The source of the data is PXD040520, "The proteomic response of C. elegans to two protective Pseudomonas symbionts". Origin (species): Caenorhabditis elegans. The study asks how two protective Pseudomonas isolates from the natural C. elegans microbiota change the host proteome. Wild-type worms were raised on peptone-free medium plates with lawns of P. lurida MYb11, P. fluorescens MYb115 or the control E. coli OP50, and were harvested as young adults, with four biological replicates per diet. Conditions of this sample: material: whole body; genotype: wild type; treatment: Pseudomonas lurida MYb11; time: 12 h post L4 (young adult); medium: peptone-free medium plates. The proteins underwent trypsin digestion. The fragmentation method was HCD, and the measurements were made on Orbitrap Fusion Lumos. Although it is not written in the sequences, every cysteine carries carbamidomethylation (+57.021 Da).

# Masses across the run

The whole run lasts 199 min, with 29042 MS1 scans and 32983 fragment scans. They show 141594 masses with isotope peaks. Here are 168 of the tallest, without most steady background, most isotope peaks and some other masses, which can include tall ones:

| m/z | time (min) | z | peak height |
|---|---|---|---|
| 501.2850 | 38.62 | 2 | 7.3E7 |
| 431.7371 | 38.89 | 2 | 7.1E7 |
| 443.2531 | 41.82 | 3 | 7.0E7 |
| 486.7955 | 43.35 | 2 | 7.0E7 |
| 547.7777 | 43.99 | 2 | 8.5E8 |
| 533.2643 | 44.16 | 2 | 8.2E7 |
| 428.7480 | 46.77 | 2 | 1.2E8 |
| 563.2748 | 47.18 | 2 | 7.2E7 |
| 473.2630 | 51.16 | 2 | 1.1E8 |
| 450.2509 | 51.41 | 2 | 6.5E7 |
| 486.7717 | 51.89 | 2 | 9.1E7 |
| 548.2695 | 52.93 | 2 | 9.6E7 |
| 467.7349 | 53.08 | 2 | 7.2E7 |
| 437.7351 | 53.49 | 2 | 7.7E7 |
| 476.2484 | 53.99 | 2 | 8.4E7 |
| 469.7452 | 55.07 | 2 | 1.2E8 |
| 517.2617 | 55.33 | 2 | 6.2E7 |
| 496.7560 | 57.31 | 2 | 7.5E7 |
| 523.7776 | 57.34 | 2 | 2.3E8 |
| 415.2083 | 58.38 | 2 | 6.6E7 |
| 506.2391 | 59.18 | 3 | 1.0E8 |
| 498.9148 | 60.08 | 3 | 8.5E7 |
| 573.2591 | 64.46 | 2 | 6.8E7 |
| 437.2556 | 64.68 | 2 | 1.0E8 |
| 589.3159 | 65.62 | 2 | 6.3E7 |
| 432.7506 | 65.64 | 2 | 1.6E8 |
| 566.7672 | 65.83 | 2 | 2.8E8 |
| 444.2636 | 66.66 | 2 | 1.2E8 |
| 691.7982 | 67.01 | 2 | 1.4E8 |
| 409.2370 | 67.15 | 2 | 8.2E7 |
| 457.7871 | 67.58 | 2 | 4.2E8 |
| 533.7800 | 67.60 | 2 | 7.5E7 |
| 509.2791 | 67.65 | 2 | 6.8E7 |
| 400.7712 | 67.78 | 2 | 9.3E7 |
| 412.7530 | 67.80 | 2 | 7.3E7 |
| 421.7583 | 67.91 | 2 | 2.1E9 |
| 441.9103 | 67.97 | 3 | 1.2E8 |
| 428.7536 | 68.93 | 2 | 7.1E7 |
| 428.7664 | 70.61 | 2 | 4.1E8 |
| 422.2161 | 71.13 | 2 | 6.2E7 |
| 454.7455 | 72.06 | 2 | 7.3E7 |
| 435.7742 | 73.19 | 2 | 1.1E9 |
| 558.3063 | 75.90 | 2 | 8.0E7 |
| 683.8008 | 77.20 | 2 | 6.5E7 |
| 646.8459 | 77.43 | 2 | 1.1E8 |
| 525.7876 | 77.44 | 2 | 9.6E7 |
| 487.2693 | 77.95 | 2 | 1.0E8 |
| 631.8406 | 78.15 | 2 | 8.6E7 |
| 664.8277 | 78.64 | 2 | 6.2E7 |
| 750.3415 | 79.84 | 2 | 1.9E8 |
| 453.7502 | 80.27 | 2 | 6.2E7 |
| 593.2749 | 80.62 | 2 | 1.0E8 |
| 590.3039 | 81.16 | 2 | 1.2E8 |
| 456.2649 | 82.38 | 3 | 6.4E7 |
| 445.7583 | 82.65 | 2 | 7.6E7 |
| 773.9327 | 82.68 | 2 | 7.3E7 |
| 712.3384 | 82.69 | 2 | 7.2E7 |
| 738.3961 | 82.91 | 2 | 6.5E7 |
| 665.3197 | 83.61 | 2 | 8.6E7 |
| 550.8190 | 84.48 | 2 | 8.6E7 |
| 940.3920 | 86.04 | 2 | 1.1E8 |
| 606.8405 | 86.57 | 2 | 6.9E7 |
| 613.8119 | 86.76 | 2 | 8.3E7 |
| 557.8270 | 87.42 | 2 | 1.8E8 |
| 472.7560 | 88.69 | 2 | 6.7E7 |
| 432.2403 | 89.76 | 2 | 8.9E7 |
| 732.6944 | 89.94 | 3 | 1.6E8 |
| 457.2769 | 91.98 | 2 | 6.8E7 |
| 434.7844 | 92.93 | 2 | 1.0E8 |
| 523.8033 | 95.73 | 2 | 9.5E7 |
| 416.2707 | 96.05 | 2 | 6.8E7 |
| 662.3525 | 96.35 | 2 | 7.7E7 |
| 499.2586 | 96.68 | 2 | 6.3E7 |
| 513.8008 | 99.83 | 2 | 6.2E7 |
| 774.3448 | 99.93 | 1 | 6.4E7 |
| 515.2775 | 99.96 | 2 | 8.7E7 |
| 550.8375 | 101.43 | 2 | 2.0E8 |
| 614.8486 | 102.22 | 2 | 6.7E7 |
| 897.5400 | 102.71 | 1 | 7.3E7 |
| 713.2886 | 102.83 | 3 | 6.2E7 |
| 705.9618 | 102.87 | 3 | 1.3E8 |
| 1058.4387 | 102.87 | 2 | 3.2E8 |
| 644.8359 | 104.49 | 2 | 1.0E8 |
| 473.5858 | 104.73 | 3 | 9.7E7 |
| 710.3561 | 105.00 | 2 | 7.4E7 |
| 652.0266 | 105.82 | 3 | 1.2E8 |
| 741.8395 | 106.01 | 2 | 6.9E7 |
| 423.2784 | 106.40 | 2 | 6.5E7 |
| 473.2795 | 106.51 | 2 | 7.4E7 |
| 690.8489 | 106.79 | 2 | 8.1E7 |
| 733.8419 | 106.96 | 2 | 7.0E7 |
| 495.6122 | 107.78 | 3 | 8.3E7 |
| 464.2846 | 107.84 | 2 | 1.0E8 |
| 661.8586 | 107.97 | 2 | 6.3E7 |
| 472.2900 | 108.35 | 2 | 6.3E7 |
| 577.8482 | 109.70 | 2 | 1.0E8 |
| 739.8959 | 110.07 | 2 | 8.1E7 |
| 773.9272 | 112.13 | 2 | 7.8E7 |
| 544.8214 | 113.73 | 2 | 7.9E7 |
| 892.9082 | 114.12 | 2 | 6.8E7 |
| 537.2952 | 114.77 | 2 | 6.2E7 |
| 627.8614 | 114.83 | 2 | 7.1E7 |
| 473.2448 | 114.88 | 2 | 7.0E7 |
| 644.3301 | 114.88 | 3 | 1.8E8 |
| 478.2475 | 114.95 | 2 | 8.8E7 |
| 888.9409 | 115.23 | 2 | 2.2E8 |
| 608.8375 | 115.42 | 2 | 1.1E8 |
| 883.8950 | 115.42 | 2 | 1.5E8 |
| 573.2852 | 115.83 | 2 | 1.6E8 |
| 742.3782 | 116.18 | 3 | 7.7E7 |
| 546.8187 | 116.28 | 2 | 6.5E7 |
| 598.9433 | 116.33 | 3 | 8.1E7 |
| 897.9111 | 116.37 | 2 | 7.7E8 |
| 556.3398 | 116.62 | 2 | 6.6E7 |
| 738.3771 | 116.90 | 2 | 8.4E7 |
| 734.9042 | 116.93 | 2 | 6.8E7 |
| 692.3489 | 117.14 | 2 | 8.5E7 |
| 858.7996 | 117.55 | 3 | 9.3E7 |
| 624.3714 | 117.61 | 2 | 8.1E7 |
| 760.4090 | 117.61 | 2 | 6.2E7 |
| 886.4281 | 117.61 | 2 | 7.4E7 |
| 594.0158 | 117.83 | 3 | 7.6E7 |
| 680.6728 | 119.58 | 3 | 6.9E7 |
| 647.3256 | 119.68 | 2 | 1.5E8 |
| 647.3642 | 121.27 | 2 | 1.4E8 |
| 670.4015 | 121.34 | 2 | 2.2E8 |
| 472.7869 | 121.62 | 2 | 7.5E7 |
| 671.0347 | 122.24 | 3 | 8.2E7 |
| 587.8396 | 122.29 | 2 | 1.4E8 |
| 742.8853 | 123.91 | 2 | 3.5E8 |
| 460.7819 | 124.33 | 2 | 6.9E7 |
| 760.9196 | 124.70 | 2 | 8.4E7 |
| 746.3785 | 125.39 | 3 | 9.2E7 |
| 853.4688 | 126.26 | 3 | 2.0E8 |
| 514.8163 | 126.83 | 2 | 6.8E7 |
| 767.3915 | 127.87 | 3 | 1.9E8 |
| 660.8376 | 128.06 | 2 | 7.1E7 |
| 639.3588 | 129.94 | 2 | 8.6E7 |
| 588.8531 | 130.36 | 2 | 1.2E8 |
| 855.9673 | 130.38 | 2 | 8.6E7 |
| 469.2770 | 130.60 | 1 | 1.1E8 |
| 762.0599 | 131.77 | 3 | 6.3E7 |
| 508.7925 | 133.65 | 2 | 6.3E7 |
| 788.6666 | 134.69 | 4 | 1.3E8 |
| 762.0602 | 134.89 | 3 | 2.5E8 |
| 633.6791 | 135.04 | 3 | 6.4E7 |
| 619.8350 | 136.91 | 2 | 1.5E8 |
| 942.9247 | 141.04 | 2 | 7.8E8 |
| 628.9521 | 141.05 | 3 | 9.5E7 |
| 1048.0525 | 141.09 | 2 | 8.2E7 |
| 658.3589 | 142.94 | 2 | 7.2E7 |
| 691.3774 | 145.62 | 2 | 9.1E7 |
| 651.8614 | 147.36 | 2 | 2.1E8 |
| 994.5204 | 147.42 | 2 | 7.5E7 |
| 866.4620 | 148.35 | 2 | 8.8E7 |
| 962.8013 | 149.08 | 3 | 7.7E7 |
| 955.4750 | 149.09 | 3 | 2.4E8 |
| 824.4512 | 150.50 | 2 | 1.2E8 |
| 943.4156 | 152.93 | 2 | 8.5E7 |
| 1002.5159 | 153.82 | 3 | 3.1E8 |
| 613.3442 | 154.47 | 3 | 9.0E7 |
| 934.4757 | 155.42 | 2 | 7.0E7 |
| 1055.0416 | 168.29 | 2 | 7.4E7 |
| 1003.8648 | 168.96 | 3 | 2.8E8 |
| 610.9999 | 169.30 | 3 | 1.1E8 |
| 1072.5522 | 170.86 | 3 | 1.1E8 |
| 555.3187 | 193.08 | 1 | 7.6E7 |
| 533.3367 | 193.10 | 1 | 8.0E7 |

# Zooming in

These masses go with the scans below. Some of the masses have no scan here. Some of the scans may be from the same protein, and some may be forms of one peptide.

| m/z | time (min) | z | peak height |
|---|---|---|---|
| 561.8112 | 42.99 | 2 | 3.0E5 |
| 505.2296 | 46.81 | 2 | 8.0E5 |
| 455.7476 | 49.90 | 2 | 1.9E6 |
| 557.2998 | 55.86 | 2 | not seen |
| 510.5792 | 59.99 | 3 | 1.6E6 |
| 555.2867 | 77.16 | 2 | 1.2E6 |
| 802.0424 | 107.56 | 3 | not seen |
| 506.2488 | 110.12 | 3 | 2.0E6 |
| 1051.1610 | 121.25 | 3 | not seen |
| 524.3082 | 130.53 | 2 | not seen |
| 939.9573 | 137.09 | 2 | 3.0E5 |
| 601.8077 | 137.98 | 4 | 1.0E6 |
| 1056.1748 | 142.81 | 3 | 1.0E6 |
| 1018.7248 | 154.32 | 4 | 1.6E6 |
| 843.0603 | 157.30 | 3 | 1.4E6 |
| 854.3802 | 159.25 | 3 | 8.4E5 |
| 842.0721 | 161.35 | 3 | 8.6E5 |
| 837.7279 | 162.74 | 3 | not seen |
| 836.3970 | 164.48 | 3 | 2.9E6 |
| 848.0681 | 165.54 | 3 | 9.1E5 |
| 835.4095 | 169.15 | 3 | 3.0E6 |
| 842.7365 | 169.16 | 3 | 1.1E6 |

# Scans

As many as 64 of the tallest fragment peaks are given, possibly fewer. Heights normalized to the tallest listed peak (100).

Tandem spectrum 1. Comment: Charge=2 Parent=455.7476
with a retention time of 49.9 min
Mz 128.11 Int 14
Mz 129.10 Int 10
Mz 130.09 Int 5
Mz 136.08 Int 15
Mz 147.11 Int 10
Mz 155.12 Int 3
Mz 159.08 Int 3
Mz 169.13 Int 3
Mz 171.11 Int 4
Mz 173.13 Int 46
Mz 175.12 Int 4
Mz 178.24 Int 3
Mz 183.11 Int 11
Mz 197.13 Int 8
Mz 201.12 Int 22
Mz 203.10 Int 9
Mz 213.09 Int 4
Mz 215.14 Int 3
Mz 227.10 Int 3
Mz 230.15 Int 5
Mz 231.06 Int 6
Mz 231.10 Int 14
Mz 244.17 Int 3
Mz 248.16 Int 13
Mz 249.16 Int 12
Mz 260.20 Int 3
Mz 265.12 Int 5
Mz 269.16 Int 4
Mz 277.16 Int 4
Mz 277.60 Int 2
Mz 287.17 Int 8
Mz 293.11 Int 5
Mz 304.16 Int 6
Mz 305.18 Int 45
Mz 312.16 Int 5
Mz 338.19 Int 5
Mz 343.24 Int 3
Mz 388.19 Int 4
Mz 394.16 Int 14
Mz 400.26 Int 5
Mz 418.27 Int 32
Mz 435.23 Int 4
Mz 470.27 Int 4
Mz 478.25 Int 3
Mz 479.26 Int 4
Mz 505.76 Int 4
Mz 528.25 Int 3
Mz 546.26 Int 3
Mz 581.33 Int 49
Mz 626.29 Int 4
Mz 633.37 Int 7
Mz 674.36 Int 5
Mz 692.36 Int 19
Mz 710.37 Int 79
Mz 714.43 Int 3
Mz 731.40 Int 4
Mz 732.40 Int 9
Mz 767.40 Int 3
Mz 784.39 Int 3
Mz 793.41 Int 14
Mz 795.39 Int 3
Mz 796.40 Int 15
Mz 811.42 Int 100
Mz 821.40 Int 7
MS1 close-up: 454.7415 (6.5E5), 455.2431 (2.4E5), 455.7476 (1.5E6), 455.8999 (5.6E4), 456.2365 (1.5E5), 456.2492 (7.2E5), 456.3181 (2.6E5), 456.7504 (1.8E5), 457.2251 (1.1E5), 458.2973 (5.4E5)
Fragment ions:
y1 +K: 147.11
y2 +T: 248.16
y3 +G: 305.18
y4 +L: 418.27
y5 +Y: 581.33
y6 +E: 710.37
y7 +T: 811.42
b2 +VT: 201.12
y1-H2O: 129.10
y1-NH3: 130.09
y2-H2O: 230.15
y3-H2O: 287.17
y4-H2O: 400.26
y6-H2O: 692.36
y7-H2O: 793.41
b2-H2O: 183.11
b3-H2O: 312.16
a2: 173.13
int(GT): 159.08
int(LG): 171.11
int(TE-CO): 203.10
int(TE-H2O): 213.09
int(TE): 231.10
int(YL-CO): 249.16
int(EY-CO): 265.12
int(YL): 277.16
int(EY): 293.11
int(TEY): 394.16
int(YLGT): 435.23
Imm-Y: 136.08
Peptide: VTEYLGTK
Assignment confidence: high
Protein: TPR_REGION domain-containing protein (rmd-2, Q8MQB5)

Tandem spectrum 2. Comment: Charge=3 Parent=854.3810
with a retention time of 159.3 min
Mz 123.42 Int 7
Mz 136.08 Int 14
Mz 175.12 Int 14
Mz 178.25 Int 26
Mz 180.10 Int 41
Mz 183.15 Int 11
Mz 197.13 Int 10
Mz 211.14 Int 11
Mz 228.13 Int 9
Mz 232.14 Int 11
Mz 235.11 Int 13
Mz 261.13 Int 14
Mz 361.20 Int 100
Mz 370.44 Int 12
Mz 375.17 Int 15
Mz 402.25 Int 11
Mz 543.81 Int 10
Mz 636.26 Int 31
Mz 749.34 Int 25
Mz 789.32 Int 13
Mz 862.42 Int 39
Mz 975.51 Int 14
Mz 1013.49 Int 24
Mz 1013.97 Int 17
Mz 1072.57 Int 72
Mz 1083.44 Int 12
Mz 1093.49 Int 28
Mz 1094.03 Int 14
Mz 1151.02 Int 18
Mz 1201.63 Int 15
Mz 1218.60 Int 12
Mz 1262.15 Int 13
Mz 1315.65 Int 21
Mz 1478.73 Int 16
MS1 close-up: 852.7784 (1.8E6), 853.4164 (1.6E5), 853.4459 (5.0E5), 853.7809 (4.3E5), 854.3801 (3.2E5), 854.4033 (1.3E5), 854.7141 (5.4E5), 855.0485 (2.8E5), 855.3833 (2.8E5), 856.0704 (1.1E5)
Fragment ions:
y1 +R: 175.12
y2 +W: 361.20
y4 +CD: 636.26
y5 +I: 749.34
y5++: 375.17
y6 +L: 862.42
y7 +L: 975.51
y8 +P: 1072.57
y9 +E: 1201.63
y10 +N: 1315.65
y11 +Y: 1478.73
y16++: 1013.49
y17++ +C: 1093.49
y18++ +D: 1151.02
b2 +IM[Oxidation]: 261.13
b9: 1083.44
b2-CH4SO: 197.13
int(PL-CO): 183.15
int(PL): 211.14
Imm-Y: 136.08
Peptide: IM[Oxidation]DCPADLIYNEPLLICDWR with a potassium ion in place of a proton (+37.956 Da); the site is not settled
Assignment confidence: fairly high
Protein: Chondroitin proteoglycan-2 (cpg-2, P41996)

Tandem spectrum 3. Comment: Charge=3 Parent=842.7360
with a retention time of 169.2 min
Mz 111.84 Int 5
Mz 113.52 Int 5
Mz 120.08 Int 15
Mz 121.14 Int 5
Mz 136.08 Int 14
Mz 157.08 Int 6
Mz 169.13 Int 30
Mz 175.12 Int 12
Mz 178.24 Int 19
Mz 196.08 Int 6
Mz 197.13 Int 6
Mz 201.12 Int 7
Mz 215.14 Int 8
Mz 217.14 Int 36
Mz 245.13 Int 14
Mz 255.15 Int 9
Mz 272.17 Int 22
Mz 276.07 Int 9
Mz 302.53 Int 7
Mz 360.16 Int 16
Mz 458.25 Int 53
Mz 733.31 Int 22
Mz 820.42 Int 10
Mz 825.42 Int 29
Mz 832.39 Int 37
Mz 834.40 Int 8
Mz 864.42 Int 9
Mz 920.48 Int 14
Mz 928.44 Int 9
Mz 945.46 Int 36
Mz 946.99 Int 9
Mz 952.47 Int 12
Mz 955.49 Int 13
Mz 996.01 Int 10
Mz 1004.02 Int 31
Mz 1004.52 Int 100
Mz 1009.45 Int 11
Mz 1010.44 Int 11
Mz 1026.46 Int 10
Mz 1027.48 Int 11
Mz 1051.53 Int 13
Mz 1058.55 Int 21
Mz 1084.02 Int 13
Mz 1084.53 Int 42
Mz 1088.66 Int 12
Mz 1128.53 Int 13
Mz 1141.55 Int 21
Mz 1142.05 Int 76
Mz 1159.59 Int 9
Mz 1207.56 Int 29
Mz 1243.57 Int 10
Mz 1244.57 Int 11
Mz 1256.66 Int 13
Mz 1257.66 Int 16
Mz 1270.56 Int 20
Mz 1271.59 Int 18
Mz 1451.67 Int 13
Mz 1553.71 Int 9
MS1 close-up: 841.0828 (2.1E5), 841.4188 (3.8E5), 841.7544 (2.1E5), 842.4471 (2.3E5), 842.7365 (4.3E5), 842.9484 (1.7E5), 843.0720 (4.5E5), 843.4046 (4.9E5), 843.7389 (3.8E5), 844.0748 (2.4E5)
Fragment ions: no assignments
Peptide: unassigned

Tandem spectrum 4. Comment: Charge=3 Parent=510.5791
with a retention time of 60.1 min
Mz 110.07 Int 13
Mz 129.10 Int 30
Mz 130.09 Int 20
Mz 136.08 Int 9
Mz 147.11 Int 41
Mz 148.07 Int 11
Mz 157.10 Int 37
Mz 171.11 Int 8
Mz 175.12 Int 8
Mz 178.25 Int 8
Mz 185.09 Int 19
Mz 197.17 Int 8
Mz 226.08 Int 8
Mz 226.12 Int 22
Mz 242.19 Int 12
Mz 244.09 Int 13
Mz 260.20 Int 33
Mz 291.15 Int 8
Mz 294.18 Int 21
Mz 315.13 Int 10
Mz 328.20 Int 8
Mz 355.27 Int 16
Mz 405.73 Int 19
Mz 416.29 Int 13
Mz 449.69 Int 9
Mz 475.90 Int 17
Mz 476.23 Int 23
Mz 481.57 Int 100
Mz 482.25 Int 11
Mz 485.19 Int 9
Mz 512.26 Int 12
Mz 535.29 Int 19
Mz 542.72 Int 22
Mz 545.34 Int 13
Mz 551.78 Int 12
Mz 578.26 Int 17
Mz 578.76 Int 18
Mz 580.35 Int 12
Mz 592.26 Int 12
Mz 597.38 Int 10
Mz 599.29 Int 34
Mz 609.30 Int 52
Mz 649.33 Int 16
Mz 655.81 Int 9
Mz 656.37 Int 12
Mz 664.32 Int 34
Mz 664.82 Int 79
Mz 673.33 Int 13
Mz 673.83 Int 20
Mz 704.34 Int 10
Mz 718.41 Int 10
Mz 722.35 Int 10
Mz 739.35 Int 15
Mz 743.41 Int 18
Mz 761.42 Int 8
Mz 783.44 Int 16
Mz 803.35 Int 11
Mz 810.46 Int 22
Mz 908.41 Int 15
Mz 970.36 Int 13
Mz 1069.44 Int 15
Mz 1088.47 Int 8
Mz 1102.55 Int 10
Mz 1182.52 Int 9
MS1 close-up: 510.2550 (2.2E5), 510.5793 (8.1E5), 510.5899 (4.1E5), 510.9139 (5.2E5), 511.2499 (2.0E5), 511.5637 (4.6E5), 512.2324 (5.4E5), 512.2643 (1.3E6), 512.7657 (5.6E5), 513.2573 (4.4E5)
Fragment ions:
y1 +K: 147.11
y2 +L: 260.20
y4 +GV: 416.29
y5 +E: 545.34
y7 +HQ: 810.46
y7++: 405.73
y9 +YE: 1102.55
y9++: 551.78
y10++ +D: 609.30
y11++ +Q: 673.33
y12+++ +P: 481.57
b2 +SP: 185.09
y1-H2O: 129.10
y1-NH3: 130.09
y6-NH3: 656.37
y6-H2O++: 328.20
y11-H2O++: 664.32
y11-NH3++: 664.82
a2: 157.10
int(QEG): 315.13
Imm-H: 110.07
Imm-Y: 136.08
y11++ M+1: 673.83
Peptide: SPQDYEHQEGVLK
Assignment confidence: high
Protein: Calx-beta domain-containing protein (ncx-1, G5EF08)
Probably co-isolated: KIIQNEGM[Oxidation]SAM[Oxidation]FK, 3+, precursor 510.25. Ions: b2 242.19, y2 294.18, b3 355.27, y4 512.26, b5 597.38, y5 599.29, b7 783.44, y7 803.35

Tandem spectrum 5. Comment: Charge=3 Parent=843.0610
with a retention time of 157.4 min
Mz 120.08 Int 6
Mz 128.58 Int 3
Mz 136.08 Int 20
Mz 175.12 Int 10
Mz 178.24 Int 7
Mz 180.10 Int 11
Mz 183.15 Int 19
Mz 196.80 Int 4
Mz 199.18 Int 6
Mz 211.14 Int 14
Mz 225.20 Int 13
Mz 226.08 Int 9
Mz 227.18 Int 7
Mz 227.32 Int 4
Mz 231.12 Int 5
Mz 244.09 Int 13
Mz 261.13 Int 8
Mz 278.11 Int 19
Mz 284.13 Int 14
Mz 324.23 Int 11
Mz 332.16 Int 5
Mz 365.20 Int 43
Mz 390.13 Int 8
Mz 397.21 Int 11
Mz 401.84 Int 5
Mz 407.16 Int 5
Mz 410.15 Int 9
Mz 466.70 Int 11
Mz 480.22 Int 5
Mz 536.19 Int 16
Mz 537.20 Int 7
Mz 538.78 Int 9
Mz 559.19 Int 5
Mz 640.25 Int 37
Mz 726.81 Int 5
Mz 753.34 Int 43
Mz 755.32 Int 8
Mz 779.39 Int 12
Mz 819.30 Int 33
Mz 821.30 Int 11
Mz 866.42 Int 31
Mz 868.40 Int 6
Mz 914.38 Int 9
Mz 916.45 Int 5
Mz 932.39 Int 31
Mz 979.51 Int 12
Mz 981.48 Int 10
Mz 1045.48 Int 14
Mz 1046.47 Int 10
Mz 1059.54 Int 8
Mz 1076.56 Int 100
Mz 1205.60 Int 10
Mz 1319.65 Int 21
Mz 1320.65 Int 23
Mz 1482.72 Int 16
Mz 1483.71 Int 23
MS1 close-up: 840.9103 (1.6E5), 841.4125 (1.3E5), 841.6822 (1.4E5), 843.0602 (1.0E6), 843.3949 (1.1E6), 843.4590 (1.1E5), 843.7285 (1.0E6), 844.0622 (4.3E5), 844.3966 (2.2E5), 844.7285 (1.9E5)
Fragment ions:
y1 +R: 175.12
y2 +W[Trp->Kynurenin]: 365.20
y3 +D: 480.22
y4 +C: 640.25
y5 +I: 753.34
y6 +L: 866.42
y7 +L: 979.51
y8 +P: 1076.56
y8++: 538.78
y9 +E: 1205.60
y10 +N: 1319.65
y11 +Y: 1482.72
b2 +IM[Oxidation]: 261.13
b4 +DC: 536.19
b7 +PAD: 819.30
b8 +L: 932.39
b9 +I: 1045.48
y8-NH3: 1059.54
b8-H2O: 914.38
b9-CH4SO: 981.48
int(PL-CO): 183.15
int(LI-CO): 199.18
int(PL): 211.14
int(NE-H2O): 226.08
int(LI): 227.18
int(NE): 244.09
int(YN): 278.11
int(PAD): 284.13
int(PLL): 324.23
int(PADL): 397.21
Imm-Y: 136.08
y10 M+1: 1320.65
Peptide: IM[Oxidation]DCPADLIYNEPLLICDW[Trp->Kynurenin]R
Assignment confidence: fairly high
Protein: Chondroitin proteoglycan-2 (cpg-2, P41996)

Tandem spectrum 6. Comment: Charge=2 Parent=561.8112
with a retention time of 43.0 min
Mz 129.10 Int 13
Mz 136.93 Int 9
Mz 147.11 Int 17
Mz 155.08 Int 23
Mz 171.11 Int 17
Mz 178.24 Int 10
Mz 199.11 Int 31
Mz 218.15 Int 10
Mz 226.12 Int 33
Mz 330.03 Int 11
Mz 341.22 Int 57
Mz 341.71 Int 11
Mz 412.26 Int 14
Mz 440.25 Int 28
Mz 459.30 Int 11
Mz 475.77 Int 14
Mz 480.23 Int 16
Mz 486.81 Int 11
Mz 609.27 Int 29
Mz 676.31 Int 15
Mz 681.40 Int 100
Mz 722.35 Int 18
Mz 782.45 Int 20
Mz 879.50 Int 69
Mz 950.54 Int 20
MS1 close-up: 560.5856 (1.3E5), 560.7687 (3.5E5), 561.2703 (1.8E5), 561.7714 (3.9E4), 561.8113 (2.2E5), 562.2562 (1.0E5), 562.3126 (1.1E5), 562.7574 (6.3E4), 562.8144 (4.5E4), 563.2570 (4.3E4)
Fragment ions:
y1 +K: 147.11
y3 +PP: 341.22
y4 +A: 412.26
y7 +PTA: 681.40
y8 +T: 782.45
y9 +P: 879.50
y9++: 440.25
y10 +A: 950.54
y10++: 475.77
y1-H2O: 129.10
b2-H2O: 155.08
b3-H2O: 226.12
int(PT-CO): 171.11
int(PT): 199.11
Peptide: ATAPTPTAAPPK
Assignment confidence: high
Protein: Microtubule End Binding Protein (ebp-1, Q9GRZ1)

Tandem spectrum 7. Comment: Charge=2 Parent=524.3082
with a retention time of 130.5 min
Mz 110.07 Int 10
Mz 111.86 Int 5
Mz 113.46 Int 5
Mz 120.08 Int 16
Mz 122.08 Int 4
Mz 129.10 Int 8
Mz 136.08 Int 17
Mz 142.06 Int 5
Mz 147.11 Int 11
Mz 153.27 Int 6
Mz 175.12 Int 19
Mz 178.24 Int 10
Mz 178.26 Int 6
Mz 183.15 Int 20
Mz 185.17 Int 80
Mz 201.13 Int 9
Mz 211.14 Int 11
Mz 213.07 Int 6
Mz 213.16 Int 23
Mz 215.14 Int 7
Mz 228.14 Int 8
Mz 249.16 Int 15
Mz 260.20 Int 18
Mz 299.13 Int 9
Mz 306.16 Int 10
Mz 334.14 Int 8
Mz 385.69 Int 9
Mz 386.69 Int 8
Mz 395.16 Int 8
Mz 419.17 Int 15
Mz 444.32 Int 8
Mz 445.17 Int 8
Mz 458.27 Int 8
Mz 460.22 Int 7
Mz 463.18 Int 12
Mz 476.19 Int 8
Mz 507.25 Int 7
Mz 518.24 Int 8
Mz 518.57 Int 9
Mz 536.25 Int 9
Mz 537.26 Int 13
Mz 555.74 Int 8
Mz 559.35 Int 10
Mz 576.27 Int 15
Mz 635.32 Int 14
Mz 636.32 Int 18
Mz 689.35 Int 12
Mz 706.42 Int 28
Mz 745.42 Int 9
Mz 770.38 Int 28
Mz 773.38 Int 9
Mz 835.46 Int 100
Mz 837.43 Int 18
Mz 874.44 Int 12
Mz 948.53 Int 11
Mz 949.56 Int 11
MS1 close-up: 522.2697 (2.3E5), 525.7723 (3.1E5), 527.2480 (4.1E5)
Fragment ions:
y1 +K: 147.11
y2 +L: 260.20
y4 +AL: 444.32
y5 +D: 559.35
y6 +F: 706.42
y7 +E: 835.46
y8 +I: 948.53
b2 +VI: 213.16
y1-H2O: 129.10
a2: 185.17
int(FDA): 334.14
int(EFDA): 463.18
Imm-F: 120.08
Peptide: VIEFDALLK
Assignment confidence: high
Protein: Proteasome activator complex subunit 3 (psme-3, Q95PZ7)

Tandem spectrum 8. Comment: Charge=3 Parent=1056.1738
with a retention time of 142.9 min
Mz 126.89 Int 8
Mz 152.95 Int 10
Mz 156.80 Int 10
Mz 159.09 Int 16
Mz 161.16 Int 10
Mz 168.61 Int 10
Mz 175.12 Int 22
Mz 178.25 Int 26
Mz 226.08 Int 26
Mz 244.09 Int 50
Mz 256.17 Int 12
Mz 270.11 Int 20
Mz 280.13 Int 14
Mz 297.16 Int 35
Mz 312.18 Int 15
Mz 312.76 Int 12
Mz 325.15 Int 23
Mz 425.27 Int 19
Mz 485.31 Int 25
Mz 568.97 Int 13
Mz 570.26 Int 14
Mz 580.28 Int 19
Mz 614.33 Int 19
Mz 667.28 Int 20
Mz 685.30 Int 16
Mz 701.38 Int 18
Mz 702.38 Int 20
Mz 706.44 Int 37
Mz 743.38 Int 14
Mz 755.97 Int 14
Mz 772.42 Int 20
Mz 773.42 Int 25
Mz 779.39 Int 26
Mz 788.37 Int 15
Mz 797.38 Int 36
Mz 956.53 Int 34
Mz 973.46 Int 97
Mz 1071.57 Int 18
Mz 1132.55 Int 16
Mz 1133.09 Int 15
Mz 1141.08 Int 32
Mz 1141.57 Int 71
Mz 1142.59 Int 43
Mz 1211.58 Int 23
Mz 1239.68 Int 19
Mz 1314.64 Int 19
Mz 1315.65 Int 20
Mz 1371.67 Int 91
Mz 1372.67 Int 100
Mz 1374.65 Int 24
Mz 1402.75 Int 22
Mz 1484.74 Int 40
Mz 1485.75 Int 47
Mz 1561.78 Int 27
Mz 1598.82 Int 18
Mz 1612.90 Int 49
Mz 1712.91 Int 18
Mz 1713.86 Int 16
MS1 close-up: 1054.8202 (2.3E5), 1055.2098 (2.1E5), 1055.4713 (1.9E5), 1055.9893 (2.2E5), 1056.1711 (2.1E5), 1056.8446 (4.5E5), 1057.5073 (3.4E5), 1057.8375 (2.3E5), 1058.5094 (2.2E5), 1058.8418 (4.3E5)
Fragment ions:
y1 +R: 175.12
y2 +H: 312.18
y3 +I: 425.27
y5 +FE: 701.38
y6 +A: 772.42
y8 +AL: 956.53
y9 +D: 1071.57
y10 +A: 1142.59
y12 +GD: 1314.64
y13 +G: 1371.67
y14 +I: 1484.74
y22++: 1141.08
b2 +EN: 244.09
y22-NH3++: 1132.55
b2-H2O: 226.08
b3-H2O: 325.15
int(PGD): 270.11
y5 M+1: 702.38
y6 M+1: 773.42
y12 M+1: 1315.65
y13 M+1: 1372.67
y14 M+1: 1485.75
Peptide: ENVEN[Deamidated]GAGLPGDATQNLIGGDADALAFEIHR via the M+1 peak
Assignment confidence: low
Other contenders: ENVENGAGLPGDATQN[Deamidated]LIGGDADALAFEIHR via the M+1 peak (very low); ENVENGAGLPGDATQ[Deamidated]NLIGGDADALAFEIHR via the M+1 peak (very low)
Protein: Calx-beta domain-containing protein (ncx-1, G5EF08)

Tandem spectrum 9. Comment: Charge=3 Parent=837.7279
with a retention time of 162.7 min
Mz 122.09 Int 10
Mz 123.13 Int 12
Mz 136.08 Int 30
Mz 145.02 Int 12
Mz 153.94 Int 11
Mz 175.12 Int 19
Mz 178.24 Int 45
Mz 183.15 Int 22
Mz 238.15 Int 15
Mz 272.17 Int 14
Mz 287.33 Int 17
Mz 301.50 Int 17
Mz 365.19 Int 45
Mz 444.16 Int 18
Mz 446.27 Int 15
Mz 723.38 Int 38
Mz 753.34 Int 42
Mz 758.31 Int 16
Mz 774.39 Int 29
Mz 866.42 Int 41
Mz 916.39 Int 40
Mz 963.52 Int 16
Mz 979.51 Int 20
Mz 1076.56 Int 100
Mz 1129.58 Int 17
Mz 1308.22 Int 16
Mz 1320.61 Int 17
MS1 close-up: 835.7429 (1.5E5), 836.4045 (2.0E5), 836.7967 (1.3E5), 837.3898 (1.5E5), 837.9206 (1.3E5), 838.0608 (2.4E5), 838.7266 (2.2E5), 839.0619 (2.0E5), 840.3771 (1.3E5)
Fragment ions:
y1 +R: 175.12
y2 +W[Trp->Kynurenin]: 365.19
y5 +ICD: 753.34
y6 +L: 866.42
y7 +L: 979.51
y8 +P: 1076.56
b8: 916.39
Imm-Y: 136.08
Peptide: IMDCPADLIYNEPLLICDW[Trp->Kynurenin]R
Assignment confidence: low
Protein: Chondroitin proteoglycan-2 (cpg-2, P41996), if the peptide is right

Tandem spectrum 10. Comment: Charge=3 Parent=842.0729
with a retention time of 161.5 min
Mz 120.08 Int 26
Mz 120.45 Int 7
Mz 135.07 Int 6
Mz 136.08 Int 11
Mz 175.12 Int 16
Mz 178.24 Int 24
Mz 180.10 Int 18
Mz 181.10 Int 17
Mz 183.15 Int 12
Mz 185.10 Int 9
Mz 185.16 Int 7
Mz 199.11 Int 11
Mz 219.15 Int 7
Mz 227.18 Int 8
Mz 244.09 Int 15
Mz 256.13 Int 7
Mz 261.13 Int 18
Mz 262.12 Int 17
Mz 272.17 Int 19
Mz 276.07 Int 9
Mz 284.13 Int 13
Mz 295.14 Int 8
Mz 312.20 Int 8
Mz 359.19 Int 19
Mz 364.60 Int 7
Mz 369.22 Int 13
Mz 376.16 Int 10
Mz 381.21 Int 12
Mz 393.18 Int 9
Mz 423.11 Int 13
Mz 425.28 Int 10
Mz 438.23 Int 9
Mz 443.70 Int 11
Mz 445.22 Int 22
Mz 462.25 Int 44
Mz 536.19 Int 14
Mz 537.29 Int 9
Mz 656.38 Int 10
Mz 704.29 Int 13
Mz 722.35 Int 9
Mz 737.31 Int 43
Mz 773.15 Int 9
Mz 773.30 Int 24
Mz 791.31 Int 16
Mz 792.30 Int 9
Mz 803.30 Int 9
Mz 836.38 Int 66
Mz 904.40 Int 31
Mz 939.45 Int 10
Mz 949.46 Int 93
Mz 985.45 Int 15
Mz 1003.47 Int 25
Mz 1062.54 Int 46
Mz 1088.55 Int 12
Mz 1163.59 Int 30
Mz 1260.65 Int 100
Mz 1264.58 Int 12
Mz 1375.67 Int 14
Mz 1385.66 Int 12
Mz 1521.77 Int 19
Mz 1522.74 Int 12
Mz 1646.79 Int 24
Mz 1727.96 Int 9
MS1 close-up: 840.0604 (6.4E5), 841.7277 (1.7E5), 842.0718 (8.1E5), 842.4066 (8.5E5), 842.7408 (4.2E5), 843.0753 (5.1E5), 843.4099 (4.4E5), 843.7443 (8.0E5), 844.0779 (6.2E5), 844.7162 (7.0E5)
Fragment ions:
y1 +R: 175.12
y2 +P: 272.17
y3 +W[Trp->Kynurenin]: 462.25
y5 +CD: 737.31
y6 +V: 836.38
y7 +L: 949.46
y8 +I: 1062.54
y9 +T: 1163.59
y10 +P: 1260.65
y12 +FN: 1521.77
b2 +IM[Oxidation]: 261.13
b3 +D: 376.16
b4 +C: 536.19
b6 +PA: 704.29
b7 +S: 791.31
b8 +L: 904.40
b9 +V: 1003.47
b11 +FN: 1264.58
y3-NH3: 445.22
b7-H2O: 773.30
b9-H2O: 985.45
int(PT-H2O): 181.10
int(PT): 199.11
int(IL): 227.18
int(PAS): 256.13
int(FN): 262.12
int(DC): 276.07
int(PTI): 312.20
int(PASL): 369.22
int(M[Oxidation]DC): 423.11
Imm-F: 120.08
Peptide: IM[Oxidation]DCPASLVFNPTILVCDW[Trp->Kynurenin]PR
Assignment confidence: fairly high
Protein: Chondroitin proteoglycan-2 (cpg-2, P41996)

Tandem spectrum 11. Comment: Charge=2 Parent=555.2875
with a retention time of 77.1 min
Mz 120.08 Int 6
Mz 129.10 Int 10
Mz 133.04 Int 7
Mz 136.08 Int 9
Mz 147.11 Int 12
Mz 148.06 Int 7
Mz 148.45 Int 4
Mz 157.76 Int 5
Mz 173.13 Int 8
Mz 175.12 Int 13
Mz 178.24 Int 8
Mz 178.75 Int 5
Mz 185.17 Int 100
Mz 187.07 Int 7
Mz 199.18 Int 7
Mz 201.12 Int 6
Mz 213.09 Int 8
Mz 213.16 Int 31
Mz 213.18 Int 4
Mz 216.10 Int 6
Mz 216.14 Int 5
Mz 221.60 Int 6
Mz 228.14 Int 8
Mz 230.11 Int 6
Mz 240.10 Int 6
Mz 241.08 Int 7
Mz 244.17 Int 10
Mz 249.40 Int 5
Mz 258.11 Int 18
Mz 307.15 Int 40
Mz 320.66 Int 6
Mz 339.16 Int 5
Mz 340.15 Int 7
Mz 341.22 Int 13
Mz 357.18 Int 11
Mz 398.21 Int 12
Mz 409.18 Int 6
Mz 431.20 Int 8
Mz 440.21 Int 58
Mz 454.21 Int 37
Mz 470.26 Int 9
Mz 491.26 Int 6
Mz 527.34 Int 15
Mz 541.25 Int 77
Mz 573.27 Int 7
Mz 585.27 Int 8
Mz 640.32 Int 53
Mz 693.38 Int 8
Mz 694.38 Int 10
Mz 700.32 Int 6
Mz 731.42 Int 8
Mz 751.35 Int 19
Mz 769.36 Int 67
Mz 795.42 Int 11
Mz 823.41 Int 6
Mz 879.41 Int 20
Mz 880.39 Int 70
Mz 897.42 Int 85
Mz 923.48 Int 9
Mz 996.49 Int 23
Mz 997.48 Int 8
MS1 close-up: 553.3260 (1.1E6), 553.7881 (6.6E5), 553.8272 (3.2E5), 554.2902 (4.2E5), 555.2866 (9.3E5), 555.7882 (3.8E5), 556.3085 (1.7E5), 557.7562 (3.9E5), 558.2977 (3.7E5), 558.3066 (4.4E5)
Fragment ions:
y1 +K: 147.11
y2 +C: 307.15
y3 +F: 454.21
y4 +S: 541.25
y5 +V: 640.32
y5++: 320.66
y6 +E: 769.36
y7 +Q: 897.42
y8 +V: 996.49
b2 +LV: 213.16
b3 +Q: 341.22
b4 +E: 470.26
y1-H2O: 129.10
y6-H2O: 751.35
y7-H2O: 879.41
y7-NH3: 880.39
y7-H2O++: 440.21
a2: 185.17
int(VQ): 228.14
int(QE-CO): 230.11
int(QE-H2O): 240.10
int(QE): 258.11
int(VQE): 357.18
Imm-F: 120.08
Imm-C(cam): 133.04
Peptide: LVQEVSFCK
Assignment confidence: high
Protein: Nematode cuticle collagen N-terminal domain-containing protein (col-98, O17805)

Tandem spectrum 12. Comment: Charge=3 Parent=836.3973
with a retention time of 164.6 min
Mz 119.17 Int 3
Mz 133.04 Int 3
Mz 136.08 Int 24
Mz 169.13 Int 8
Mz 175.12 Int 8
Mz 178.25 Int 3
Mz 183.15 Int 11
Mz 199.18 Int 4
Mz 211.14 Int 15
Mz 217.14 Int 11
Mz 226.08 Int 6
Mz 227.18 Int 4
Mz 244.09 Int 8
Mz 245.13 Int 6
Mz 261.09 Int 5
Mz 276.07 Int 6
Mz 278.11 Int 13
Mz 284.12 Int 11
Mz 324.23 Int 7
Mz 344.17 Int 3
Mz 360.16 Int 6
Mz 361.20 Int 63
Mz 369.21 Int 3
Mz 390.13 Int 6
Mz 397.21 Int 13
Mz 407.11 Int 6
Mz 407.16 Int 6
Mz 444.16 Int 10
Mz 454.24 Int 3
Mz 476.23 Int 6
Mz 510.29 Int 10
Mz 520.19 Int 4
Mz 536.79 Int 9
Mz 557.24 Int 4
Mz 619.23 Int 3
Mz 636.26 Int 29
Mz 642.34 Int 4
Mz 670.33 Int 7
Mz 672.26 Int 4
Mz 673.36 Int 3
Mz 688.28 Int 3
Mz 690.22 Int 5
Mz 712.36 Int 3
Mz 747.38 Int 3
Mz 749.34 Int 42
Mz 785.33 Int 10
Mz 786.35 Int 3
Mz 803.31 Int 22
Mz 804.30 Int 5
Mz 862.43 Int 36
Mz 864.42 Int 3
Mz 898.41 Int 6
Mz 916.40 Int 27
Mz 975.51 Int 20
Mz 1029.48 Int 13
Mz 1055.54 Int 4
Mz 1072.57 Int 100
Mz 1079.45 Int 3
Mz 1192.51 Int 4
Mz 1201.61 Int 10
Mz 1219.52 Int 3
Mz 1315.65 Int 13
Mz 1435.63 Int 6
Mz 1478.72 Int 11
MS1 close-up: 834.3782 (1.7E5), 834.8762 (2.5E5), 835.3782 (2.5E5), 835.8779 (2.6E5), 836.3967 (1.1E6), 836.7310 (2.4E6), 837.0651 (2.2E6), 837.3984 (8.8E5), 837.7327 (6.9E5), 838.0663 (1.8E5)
Relative to scan 2, this peptide measures about 53.95 Da lighter. Recurring here: scan 2's y4, y5, y6, y7, y8, y9, y10 and y11. Moved by the same mass: scan 2's b9 to 1029.48.
Fragment ions:
y1 +R: 175.12
y2 +W: 361.20
y3 +D: 476.23
y4 +C: 636.26
y5 +I: 749.34
y6 +L: 862.43
y7 +L: 975.51
y8 +P: 1072.57
y8++: 536.79
y9 +E: 1201.61
y10 +N: 1315.65
y11 +Y: 1478.72
b2 +IM: 245.13
b3 +D: 360.16
b4 +C: 520.19
b6 +PA: 688.28
b7 +D: 803.31
b8 +L: 916.40
b9 +I: 1029.48
b12 +YNE: 1435.63
y2-NH3: 344.17
y4-NH3: 619.23
y8-NH3: 1055.54
a2: 217.14
int(PL-CO): 183.15
int(LI-CO): 199.18
int(PL): 211.14
int(NE-H2O): 226.08
int(LI): 227.18
int(NE): 244.09
int(DC): 276.07
int(YN): 278.11
int(PAD): 284.12
int(PLL): 324.23
int(PADL): 397.21
int(MDC): 407.11
int(YNE): 407.16
int(DCPA): 444.16
int(PADLI): 510.29
int(PADLIY): 673.36
Imm-C(cam): 133.04
Imm-Y: 136.08
Peptide: IMDCPADLIYNEPLLICDWR
Assignment confidence: high
Protein: Chondroitin proteoglycan-2 (cpg-2, P41996)

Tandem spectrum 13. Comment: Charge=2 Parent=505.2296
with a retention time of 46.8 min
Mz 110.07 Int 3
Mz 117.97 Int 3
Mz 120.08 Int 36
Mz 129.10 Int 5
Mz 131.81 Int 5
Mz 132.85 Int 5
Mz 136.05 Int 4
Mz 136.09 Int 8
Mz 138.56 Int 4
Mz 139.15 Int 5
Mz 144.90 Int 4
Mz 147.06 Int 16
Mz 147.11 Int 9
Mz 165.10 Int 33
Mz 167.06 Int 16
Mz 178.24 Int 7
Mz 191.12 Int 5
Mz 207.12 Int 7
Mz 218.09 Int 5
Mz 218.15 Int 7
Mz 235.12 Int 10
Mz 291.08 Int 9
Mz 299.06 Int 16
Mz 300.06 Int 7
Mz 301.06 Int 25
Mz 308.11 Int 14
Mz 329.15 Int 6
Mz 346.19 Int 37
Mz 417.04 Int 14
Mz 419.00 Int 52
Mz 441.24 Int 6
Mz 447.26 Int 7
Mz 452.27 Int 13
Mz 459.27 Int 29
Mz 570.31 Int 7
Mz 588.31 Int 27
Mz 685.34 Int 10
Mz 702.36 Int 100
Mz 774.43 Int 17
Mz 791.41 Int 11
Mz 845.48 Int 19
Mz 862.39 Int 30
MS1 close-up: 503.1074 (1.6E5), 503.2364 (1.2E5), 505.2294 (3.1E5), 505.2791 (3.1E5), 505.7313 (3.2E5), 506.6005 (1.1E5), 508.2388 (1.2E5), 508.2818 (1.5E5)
Fragment ions:
y3 +GNR: 346.19
y4 +I: 459.27
y5 +E: 588.31
y6 +N: 702.36
y7 +C: 862.39
b2 +FC: 308.11
y6-NH3: 685.34
Imm-F: 120.08
Peptide: FCNEIGNR
Assignment confidence: high
Protein: TPR_REGION domain-containing protein (rmd-2, Q8MQB5)

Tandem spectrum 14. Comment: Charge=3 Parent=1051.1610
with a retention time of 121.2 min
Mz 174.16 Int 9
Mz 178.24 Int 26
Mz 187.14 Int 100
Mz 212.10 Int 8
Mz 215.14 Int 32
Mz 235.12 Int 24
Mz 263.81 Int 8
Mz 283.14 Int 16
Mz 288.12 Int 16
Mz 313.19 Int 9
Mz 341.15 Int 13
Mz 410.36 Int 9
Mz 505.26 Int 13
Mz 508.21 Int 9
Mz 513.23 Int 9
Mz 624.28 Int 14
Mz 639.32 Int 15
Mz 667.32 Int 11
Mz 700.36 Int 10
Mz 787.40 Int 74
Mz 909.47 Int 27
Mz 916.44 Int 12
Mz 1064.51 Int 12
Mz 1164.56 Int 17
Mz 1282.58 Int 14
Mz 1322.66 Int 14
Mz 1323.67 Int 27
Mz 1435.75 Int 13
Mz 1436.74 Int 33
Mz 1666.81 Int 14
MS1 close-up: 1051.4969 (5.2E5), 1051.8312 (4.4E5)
Fragment ions:
y4: 505.26
y7 +PGQ: 787.40
y8 +E: 916.44
y10 +TF: 1164.56
y11++ +I: 639.32
b2 +TI: 215.14
a2: 187.14
int(PGQ): 283.14
int(ADT): 288.12
int(PGQTE): 513.23
Peptide: TIADTAQAESDFVHTEGTITFEPGQTEQK
Assignment confidence: low
Protein: Calx-beta domain-containing protein (ncx-1, G5EF08), if the peptide is right

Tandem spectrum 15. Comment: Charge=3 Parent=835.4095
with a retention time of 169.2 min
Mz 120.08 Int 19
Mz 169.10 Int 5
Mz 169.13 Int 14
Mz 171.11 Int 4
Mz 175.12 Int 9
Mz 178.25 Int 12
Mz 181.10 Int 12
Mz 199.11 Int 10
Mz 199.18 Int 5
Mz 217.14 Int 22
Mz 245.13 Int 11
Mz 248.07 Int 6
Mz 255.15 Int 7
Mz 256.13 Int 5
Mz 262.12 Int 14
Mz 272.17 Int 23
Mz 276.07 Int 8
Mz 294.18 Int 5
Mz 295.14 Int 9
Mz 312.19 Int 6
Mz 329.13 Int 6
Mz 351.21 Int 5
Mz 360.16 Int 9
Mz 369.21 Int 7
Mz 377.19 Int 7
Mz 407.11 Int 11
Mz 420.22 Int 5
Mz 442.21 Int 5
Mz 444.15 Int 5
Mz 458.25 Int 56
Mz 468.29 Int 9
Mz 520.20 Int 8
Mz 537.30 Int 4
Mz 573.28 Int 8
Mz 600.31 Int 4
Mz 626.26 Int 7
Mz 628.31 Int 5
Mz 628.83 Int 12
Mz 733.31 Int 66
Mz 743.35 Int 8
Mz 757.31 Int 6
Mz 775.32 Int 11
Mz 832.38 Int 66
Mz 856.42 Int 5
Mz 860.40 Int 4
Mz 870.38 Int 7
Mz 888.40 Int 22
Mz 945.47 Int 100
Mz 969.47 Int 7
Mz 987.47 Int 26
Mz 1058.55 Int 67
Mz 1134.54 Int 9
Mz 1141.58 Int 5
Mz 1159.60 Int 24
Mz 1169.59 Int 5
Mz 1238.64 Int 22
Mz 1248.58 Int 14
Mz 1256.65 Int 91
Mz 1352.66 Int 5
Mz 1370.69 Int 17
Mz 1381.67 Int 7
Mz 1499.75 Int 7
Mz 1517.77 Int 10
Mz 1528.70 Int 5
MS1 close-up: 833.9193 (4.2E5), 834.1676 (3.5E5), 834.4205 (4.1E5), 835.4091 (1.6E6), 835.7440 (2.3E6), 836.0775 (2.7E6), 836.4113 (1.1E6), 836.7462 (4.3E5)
Fragment ions:
y1 +R: 175.12
y2 +P: 272.17
y3 +W: 458.25
y4 +D: 573.28
y5 +C: 733.31
y6 +V: 832.38
y7 +L: 945.47
y8 +I: 1058.55
y9 +T: 1159.60
y10 +P: 1256.65
y10++: 628.83
y11 +N: 1370.69
y12 +F: 1517.77
b2 +IM: 245.13
b3 +D: 360.16
b4 +C: 520.20
b8: 888.40
b9 +V: 987.47
b10 +F: 1134.54
b11 +N: 1248.58
y2-NH3: 255.15
y9-H2O: 1141.58
y10-H2O: 1238.64
y12-H2O: 1499.75
b7-H2O: 757.31
b8-H2O: 870.38
a2: 217.14
a8: 860.40
int(PA): 169.10
int(PT-CO): 171.11
int(PT-H2O): 181.10
int(PT): 199.11
int(DC-CO): 248.07
int(PAS): 256.13
int(FN): 262.12
int(DC): 276.07
int(PTI-H2O): 294.18
int(PTI): 312.19
int(CPA): 329.13
int(PASL): 369.21
int(MDC): 407.11
int(DCPA): 444.15
int(PASLV): 468.29
Imm-F: 120.08
Peptide: IMDCPASLVFNPTILVCDWPR
Assignment confidence: high
Protein: Chondroitin proteoglycan-2 (cpg-2, P41996)

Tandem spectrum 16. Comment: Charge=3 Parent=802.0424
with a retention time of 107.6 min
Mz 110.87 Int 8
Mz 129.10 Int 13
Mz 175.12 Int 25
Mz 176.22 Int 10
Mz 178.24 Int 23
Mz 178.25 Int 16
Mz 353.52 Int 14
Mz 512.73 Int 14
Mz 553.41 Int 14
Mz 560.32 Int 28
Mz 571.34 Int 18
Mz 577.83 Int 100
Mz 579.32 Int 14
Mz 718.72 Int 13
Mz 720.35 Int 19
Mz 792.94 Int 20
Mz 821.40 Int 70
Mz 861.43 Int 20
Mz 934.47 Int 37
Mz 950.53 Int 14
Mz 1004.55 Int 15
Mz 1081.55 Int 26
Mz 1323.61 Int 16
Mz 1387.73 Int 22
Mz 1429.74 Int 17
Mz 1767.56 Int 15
Fragment ions:
y1 +R: 175.12
y6: 560.32
y7 +C: 720.35
y8 +T: 821.40
y9 +L: 934.47
y10 +F: 1081.55
b9: 861.43
Peptide: ADGIHPNGVCSTNFLTCSGGIAR
Assignment confidence: fairly high
Protein: Chondroitin proteoglycan-2 (cpg-2, P41996)

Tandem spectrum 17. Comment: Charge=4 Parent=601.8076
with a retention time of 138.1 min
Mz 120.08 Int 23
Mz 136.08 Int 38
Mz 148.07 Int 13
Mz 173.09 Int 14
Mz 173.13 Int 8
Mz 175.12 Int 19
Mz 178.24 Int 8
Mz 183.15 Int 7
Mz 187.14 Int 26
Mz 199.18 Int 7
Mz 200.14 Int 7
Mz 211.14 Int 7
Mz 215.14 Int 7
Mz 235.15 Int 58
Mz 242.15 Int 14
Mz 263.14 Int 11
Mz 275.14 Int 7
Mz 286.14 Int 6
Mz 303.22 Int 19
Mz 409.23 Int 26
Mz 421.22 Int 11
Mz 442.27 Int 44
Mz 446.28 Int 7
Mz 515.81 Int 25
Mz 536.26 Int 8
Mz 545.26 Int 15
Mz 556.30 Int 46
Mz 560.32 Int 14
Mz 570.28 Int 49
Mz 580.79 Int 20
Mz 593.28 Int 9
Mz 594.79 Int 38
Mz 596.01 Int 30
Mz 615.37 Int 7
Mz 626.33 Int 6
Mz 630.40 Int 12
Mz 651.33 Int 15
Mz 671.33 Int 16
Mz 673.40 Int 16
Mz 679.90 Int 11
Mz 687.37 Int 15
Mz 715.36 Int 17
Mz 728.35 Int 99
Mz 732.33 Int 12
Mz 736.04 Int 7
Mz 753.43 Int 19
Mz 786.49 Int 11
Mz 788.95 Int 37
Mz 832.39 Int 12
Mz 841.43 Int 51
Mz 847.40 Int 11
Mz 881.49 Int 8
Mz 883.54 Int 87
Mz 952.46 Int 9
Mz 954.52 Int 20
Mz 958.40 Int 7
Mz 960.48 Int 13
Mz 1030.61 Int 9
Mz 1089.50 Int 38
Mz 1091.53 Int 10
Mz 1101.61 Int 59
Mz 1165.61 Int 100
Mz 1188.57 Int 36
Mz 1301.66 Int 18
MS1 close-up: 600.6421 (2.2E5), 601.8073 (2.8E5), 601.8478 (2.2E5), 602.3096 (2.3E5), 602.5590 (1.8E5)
Fragment ions: no assignments
Peptide: no reliable match

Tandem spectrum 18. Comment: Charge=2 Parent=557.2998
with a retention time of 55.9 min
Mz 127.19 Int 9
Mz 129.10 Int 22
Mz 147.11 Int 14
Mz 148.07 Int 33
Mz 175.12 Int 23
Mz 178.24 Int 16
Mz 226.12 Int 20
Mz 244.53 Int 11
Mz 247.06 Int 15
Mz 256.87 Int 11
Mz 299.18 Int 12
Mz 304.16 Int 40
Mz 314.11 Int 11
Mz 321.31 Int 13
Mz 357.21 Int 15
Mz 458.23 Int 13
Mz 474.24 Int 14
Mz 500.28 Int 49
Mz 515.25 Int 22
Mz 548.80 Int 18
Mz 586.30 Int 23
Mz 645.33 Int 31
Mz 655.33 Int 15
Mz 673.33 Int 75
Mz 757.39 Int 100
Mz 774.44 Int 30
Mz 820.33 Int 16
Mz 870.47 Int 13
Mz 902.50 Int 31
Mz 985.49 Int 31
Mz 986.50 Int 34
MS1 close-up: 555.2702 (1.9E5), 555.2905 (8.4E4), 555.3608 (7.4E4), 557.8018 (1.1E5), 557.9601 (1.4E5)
Fragment ions:
y1 +R: 175.12
y2 +E: 304.16
y7: 757.39
y8 +L: 870.47
y9 +D: 985.49
b3 +KDL: 357.21
y4-NH3: 515.25
b2-H2O: 226.12
y9 M+1: 986.50
Peptide: KDLPGALDER
Assignment confidence: fairly high
Protein: ADP-ribosylation factor-like protein 8B (arl-8, G5EDC6)

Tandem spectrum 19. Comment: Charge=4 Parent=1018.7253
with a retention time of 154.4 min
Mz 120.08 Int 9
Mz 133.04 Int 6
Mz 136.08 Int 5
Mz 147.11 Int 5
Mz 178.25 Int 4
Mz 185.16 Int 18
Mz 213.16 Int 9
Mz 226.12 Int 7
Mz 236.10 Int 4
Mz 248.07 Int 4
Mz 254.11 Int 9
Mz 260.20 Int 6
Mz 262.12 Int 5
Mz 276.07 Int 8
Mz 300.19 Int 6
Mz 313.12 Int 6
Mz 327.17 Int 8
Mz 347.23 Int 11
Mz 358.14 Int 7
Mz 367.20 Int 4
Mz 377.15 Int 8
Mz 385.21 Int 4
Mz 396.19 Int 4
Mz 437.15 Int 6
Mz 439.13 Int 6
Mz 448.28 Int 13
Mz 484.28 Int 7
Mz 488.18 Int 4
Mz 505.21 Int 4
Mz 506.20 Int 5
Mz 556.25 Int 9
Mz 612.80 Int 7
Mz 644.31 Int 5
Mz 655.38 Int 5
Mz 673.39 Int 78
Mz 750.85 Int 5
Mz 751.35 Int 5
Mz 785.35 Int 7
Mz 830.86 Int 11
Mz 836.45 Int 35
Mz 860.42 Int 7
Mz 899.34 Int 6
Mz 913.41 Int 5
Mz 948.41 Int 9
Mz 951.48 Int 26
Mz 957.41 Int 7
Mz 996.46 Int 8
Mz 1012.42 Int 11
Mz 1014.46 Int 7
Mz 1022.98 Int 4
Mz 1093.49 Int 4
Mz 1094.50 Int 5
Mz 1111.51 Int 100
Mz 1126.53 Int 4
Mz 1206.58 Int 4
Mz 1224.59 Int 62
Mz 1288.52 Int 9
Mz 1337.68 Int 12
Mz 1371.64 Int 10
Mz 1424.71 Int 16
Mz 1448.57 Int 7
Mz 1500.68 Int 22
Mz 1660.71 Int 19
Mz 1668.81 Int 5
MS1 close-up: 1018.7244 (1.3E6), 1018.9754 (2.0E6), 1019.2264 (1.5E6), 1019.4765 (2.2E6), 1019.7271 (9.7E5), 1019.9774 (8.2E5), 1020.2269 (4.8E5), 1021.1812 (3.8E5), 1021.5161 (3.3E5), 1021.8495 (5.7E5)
Fragment ions:
y1 +K: 147.11
y2 +L: 260.20
y3 +S: 347.23
y4 +T: 448.28
y6 +PQ: 673.39
y7 +Y: 836.45
y8 +D: 951.48
y9 +C: 1111.51
y11 +LI: 1337.68
y12 +S: 1424.71
y21++: 1206.58
b2 +VL: 213.16
b3 +S: 300.19
b9: 996.46
b10++ +D: 556.25
b11 +I: 1224.59
b11++: 612.80
b12 +F: 1371.64
b13 +E: 1500.68
b13++: 750.85
b14 +C: 1660.71
b14++: 830.86
b18++: 1022.98
y6-H2O: 655.38
y9-NH3: 1094.50
b10-H2O: 1093.49
b17-H2O++: 957.41
a2: 185.16
p-NH3++++: 1014.46
int(PQ): 226.12
int(SC): 248.07
int(FN): 262.12
int(CD): 276.07
int(PQT): 327.17
int(NDQ): 358.14
int(FND): 377.15
int(PSSL): 385.21
int(FEC): 437.15
int(CDY): 439.13
int(PSSLV): 484.28
Imm-F: 120.08
Imm-C(cam): 133.04
Imm-Y: 136.08
b13++ M+1: 751.35
Peptide: VLSCQN[Deamidated]GHVDIFECPSSLVFNDQSLICDYPQTSLK
Assignment confidence: high
Protein: Chondroitin proteoglycan-2 (cpg-2, P41996)

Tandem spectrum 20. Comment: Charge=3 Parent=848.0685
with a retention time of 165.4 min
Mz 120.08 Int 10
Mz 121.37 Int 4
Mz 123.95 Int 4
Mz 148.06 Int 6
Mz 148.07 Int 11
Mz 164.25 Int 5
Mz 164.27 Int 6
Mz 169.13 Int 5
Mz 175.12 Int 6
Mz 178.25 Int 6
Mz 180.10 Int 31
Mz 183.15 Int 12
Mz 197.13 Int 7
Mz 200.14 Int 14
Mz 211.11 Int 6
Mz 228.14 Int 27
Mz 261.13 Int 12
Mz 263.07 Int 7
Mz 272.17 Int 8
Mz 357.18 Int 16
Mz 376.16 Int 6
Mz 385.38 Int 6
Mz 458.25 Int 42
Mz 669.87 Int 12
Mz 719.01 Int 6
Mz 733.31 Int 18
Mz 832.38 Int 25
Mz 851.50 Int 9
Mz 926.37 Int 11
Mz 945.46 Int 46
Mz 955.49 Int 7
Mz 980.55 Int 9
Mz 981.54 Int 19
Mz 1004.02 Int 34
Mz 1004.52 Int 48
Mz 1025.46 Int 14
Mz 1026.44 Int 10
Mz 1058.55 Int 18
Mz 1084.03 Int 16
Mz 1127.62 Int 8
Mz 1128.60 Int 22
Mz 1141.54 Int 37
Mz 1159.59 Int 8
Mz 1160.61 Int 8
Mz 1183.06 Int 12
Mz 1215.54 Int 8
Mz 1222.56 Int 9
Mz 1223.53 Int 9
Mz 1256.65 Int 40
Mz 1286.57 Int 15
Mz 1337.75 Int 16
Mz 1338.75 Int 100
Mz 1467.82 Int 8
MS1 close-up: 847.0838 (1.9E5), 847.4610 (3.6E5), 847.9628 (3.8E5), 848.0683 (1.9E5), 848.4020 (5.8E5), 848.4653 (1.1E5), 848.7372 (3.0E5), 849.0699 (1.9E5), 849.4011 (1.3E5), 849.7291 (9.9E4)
Fragment ions: no assignments
Peptide: unknown

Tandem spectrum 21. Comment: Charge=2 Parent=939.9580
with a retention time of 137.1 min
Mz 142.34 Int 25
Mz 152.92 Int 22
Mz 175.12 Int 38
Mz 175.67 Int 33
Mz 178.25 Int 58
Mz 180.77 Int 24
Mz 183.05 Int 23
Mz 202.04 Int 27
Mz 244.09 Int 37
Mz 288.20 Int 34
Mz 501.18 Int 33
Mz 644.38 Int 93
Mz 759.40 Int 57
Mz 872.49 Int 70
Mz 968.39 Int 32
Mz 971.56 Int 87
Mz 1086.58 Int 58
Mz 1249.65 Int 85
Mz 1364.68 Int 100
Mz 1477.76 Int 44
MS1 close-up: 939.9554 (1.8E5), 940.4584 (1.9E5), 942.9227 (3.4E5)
Fragment ions:
y1 +R: 175.12
y2 +L: 288.20
y6: 644.38
y7 +D: 759.40
y8 +L: 872.49
y9 +V: 971.56
y10 +D: 1086.58
y11 +Y: 1249.65
y12 +D: 1364.68
y13 +L: 1477.76
int(NE): 244.09
Peptide: ASNELDYDVLDGAVELR
Assignment confidence: high
Protein: Probable ubiquitin carboxyl-terminal hydrolase K02C4.3 (K02C4.3, Q09931)

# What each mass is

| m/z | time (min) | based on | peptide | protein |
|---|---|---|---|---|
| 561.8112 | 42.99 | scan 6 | ATAPTPTAAPPK | ebp-1 |
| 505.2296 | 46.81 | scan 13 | FCNEIGNR | rmd-2 |
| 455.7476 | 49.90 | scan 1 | VTEYLGTK | rmd-2 |
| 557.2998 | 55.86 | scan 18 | KDLPGALDER | arl-8 |
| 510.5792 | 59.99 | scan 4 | SPQDYEHQEGVLK | ncx-1 |
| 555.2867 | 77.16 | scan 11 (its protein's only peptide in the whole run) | LVQEVSFCK | col-98 (rests on one peptide) |
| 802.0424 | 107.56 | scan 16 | ADGIHPNGVCSTNFLTCSGGIAR | cpg-2 |
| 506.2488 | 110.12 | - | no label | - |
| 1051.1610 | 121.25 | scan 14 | TIADTAQAESDFVHTEGTITFEPGQTEQK (uncertain) | ncx-1, if the peptide is right |
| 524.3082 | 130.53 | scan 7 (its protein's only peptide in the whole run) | VIEFDALLK | psme-3 (rests on one peptide) |
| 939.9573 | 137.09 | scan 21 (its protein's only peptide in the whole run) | ASNELDYDVLDGAVELR | K02C4.3 (rests on one peptide) |
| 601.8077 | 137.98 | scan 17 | no label | - |
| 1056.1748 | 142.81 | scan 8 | ENVEN[Deamidated]GAGLPGDATQNLIGGDADALAFEIHR via the M+1 peak (uncertain) | ncx-1 |
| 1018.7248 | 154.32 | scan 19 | VLSCQN[Deamidated]GHVDIFECPSSLVFNDQSLICDYPQTSLK | cpg-2 |
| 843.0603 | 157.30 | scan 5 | IM[Oxidation]DCPADLIYNEPLLICDW[Trp->Kynurenin]R | cpg-2 |
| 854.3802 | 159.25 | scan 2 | IM[Oxidation]DCPADLIYNEPLLICDWR + a potassium ion in place of a proton (+37.956 Da) (site open) | cpg-2 |
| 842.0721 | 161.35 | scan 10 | IM[Oxidation]DCPASLVFNPTILVCDW[Trp->Kynurenin]PR | cpg-2 |
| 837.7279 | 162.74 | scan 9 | IMDCPADLIYNEPLLICDW[Trp->Kynurenin]R (only a guess) | cpg-2, if the peptide is right |
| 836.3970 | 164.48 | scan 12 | IMDCPADLIYNEPLLICDWR | cpg-2 |
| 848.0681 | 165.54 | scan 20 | no label | - |
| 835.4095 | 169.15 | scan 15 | IMDCPASLVFNPTILVCDWPR | cpg-2 |
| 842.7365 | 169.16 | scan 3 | no label | - |

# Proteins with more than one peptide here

- Scans 1 and 13: 2 peptides of TPR_REGION domain-containing protein (rmd-2, Q8MQB5). These scans cover residues 195-202 and 243-250 of its 378 residues.
- Scans 2, 5, 10, 12, 15, 16 and 19: 4 peptides of Chondroitin proteoglycan-2 (cpg-2, P41996). These scans cover residues 51-70, 251-294 and 419-453 of its 524 residues. Scan 9 may belong here too.
- Scans 4 and 8: 2 peptides of Calx-beta domain-containing protein (ncx-1, G5EF08). These scans cover residues 282-312 and 557-569 of its 880 residues. Scan 14 may belong here too.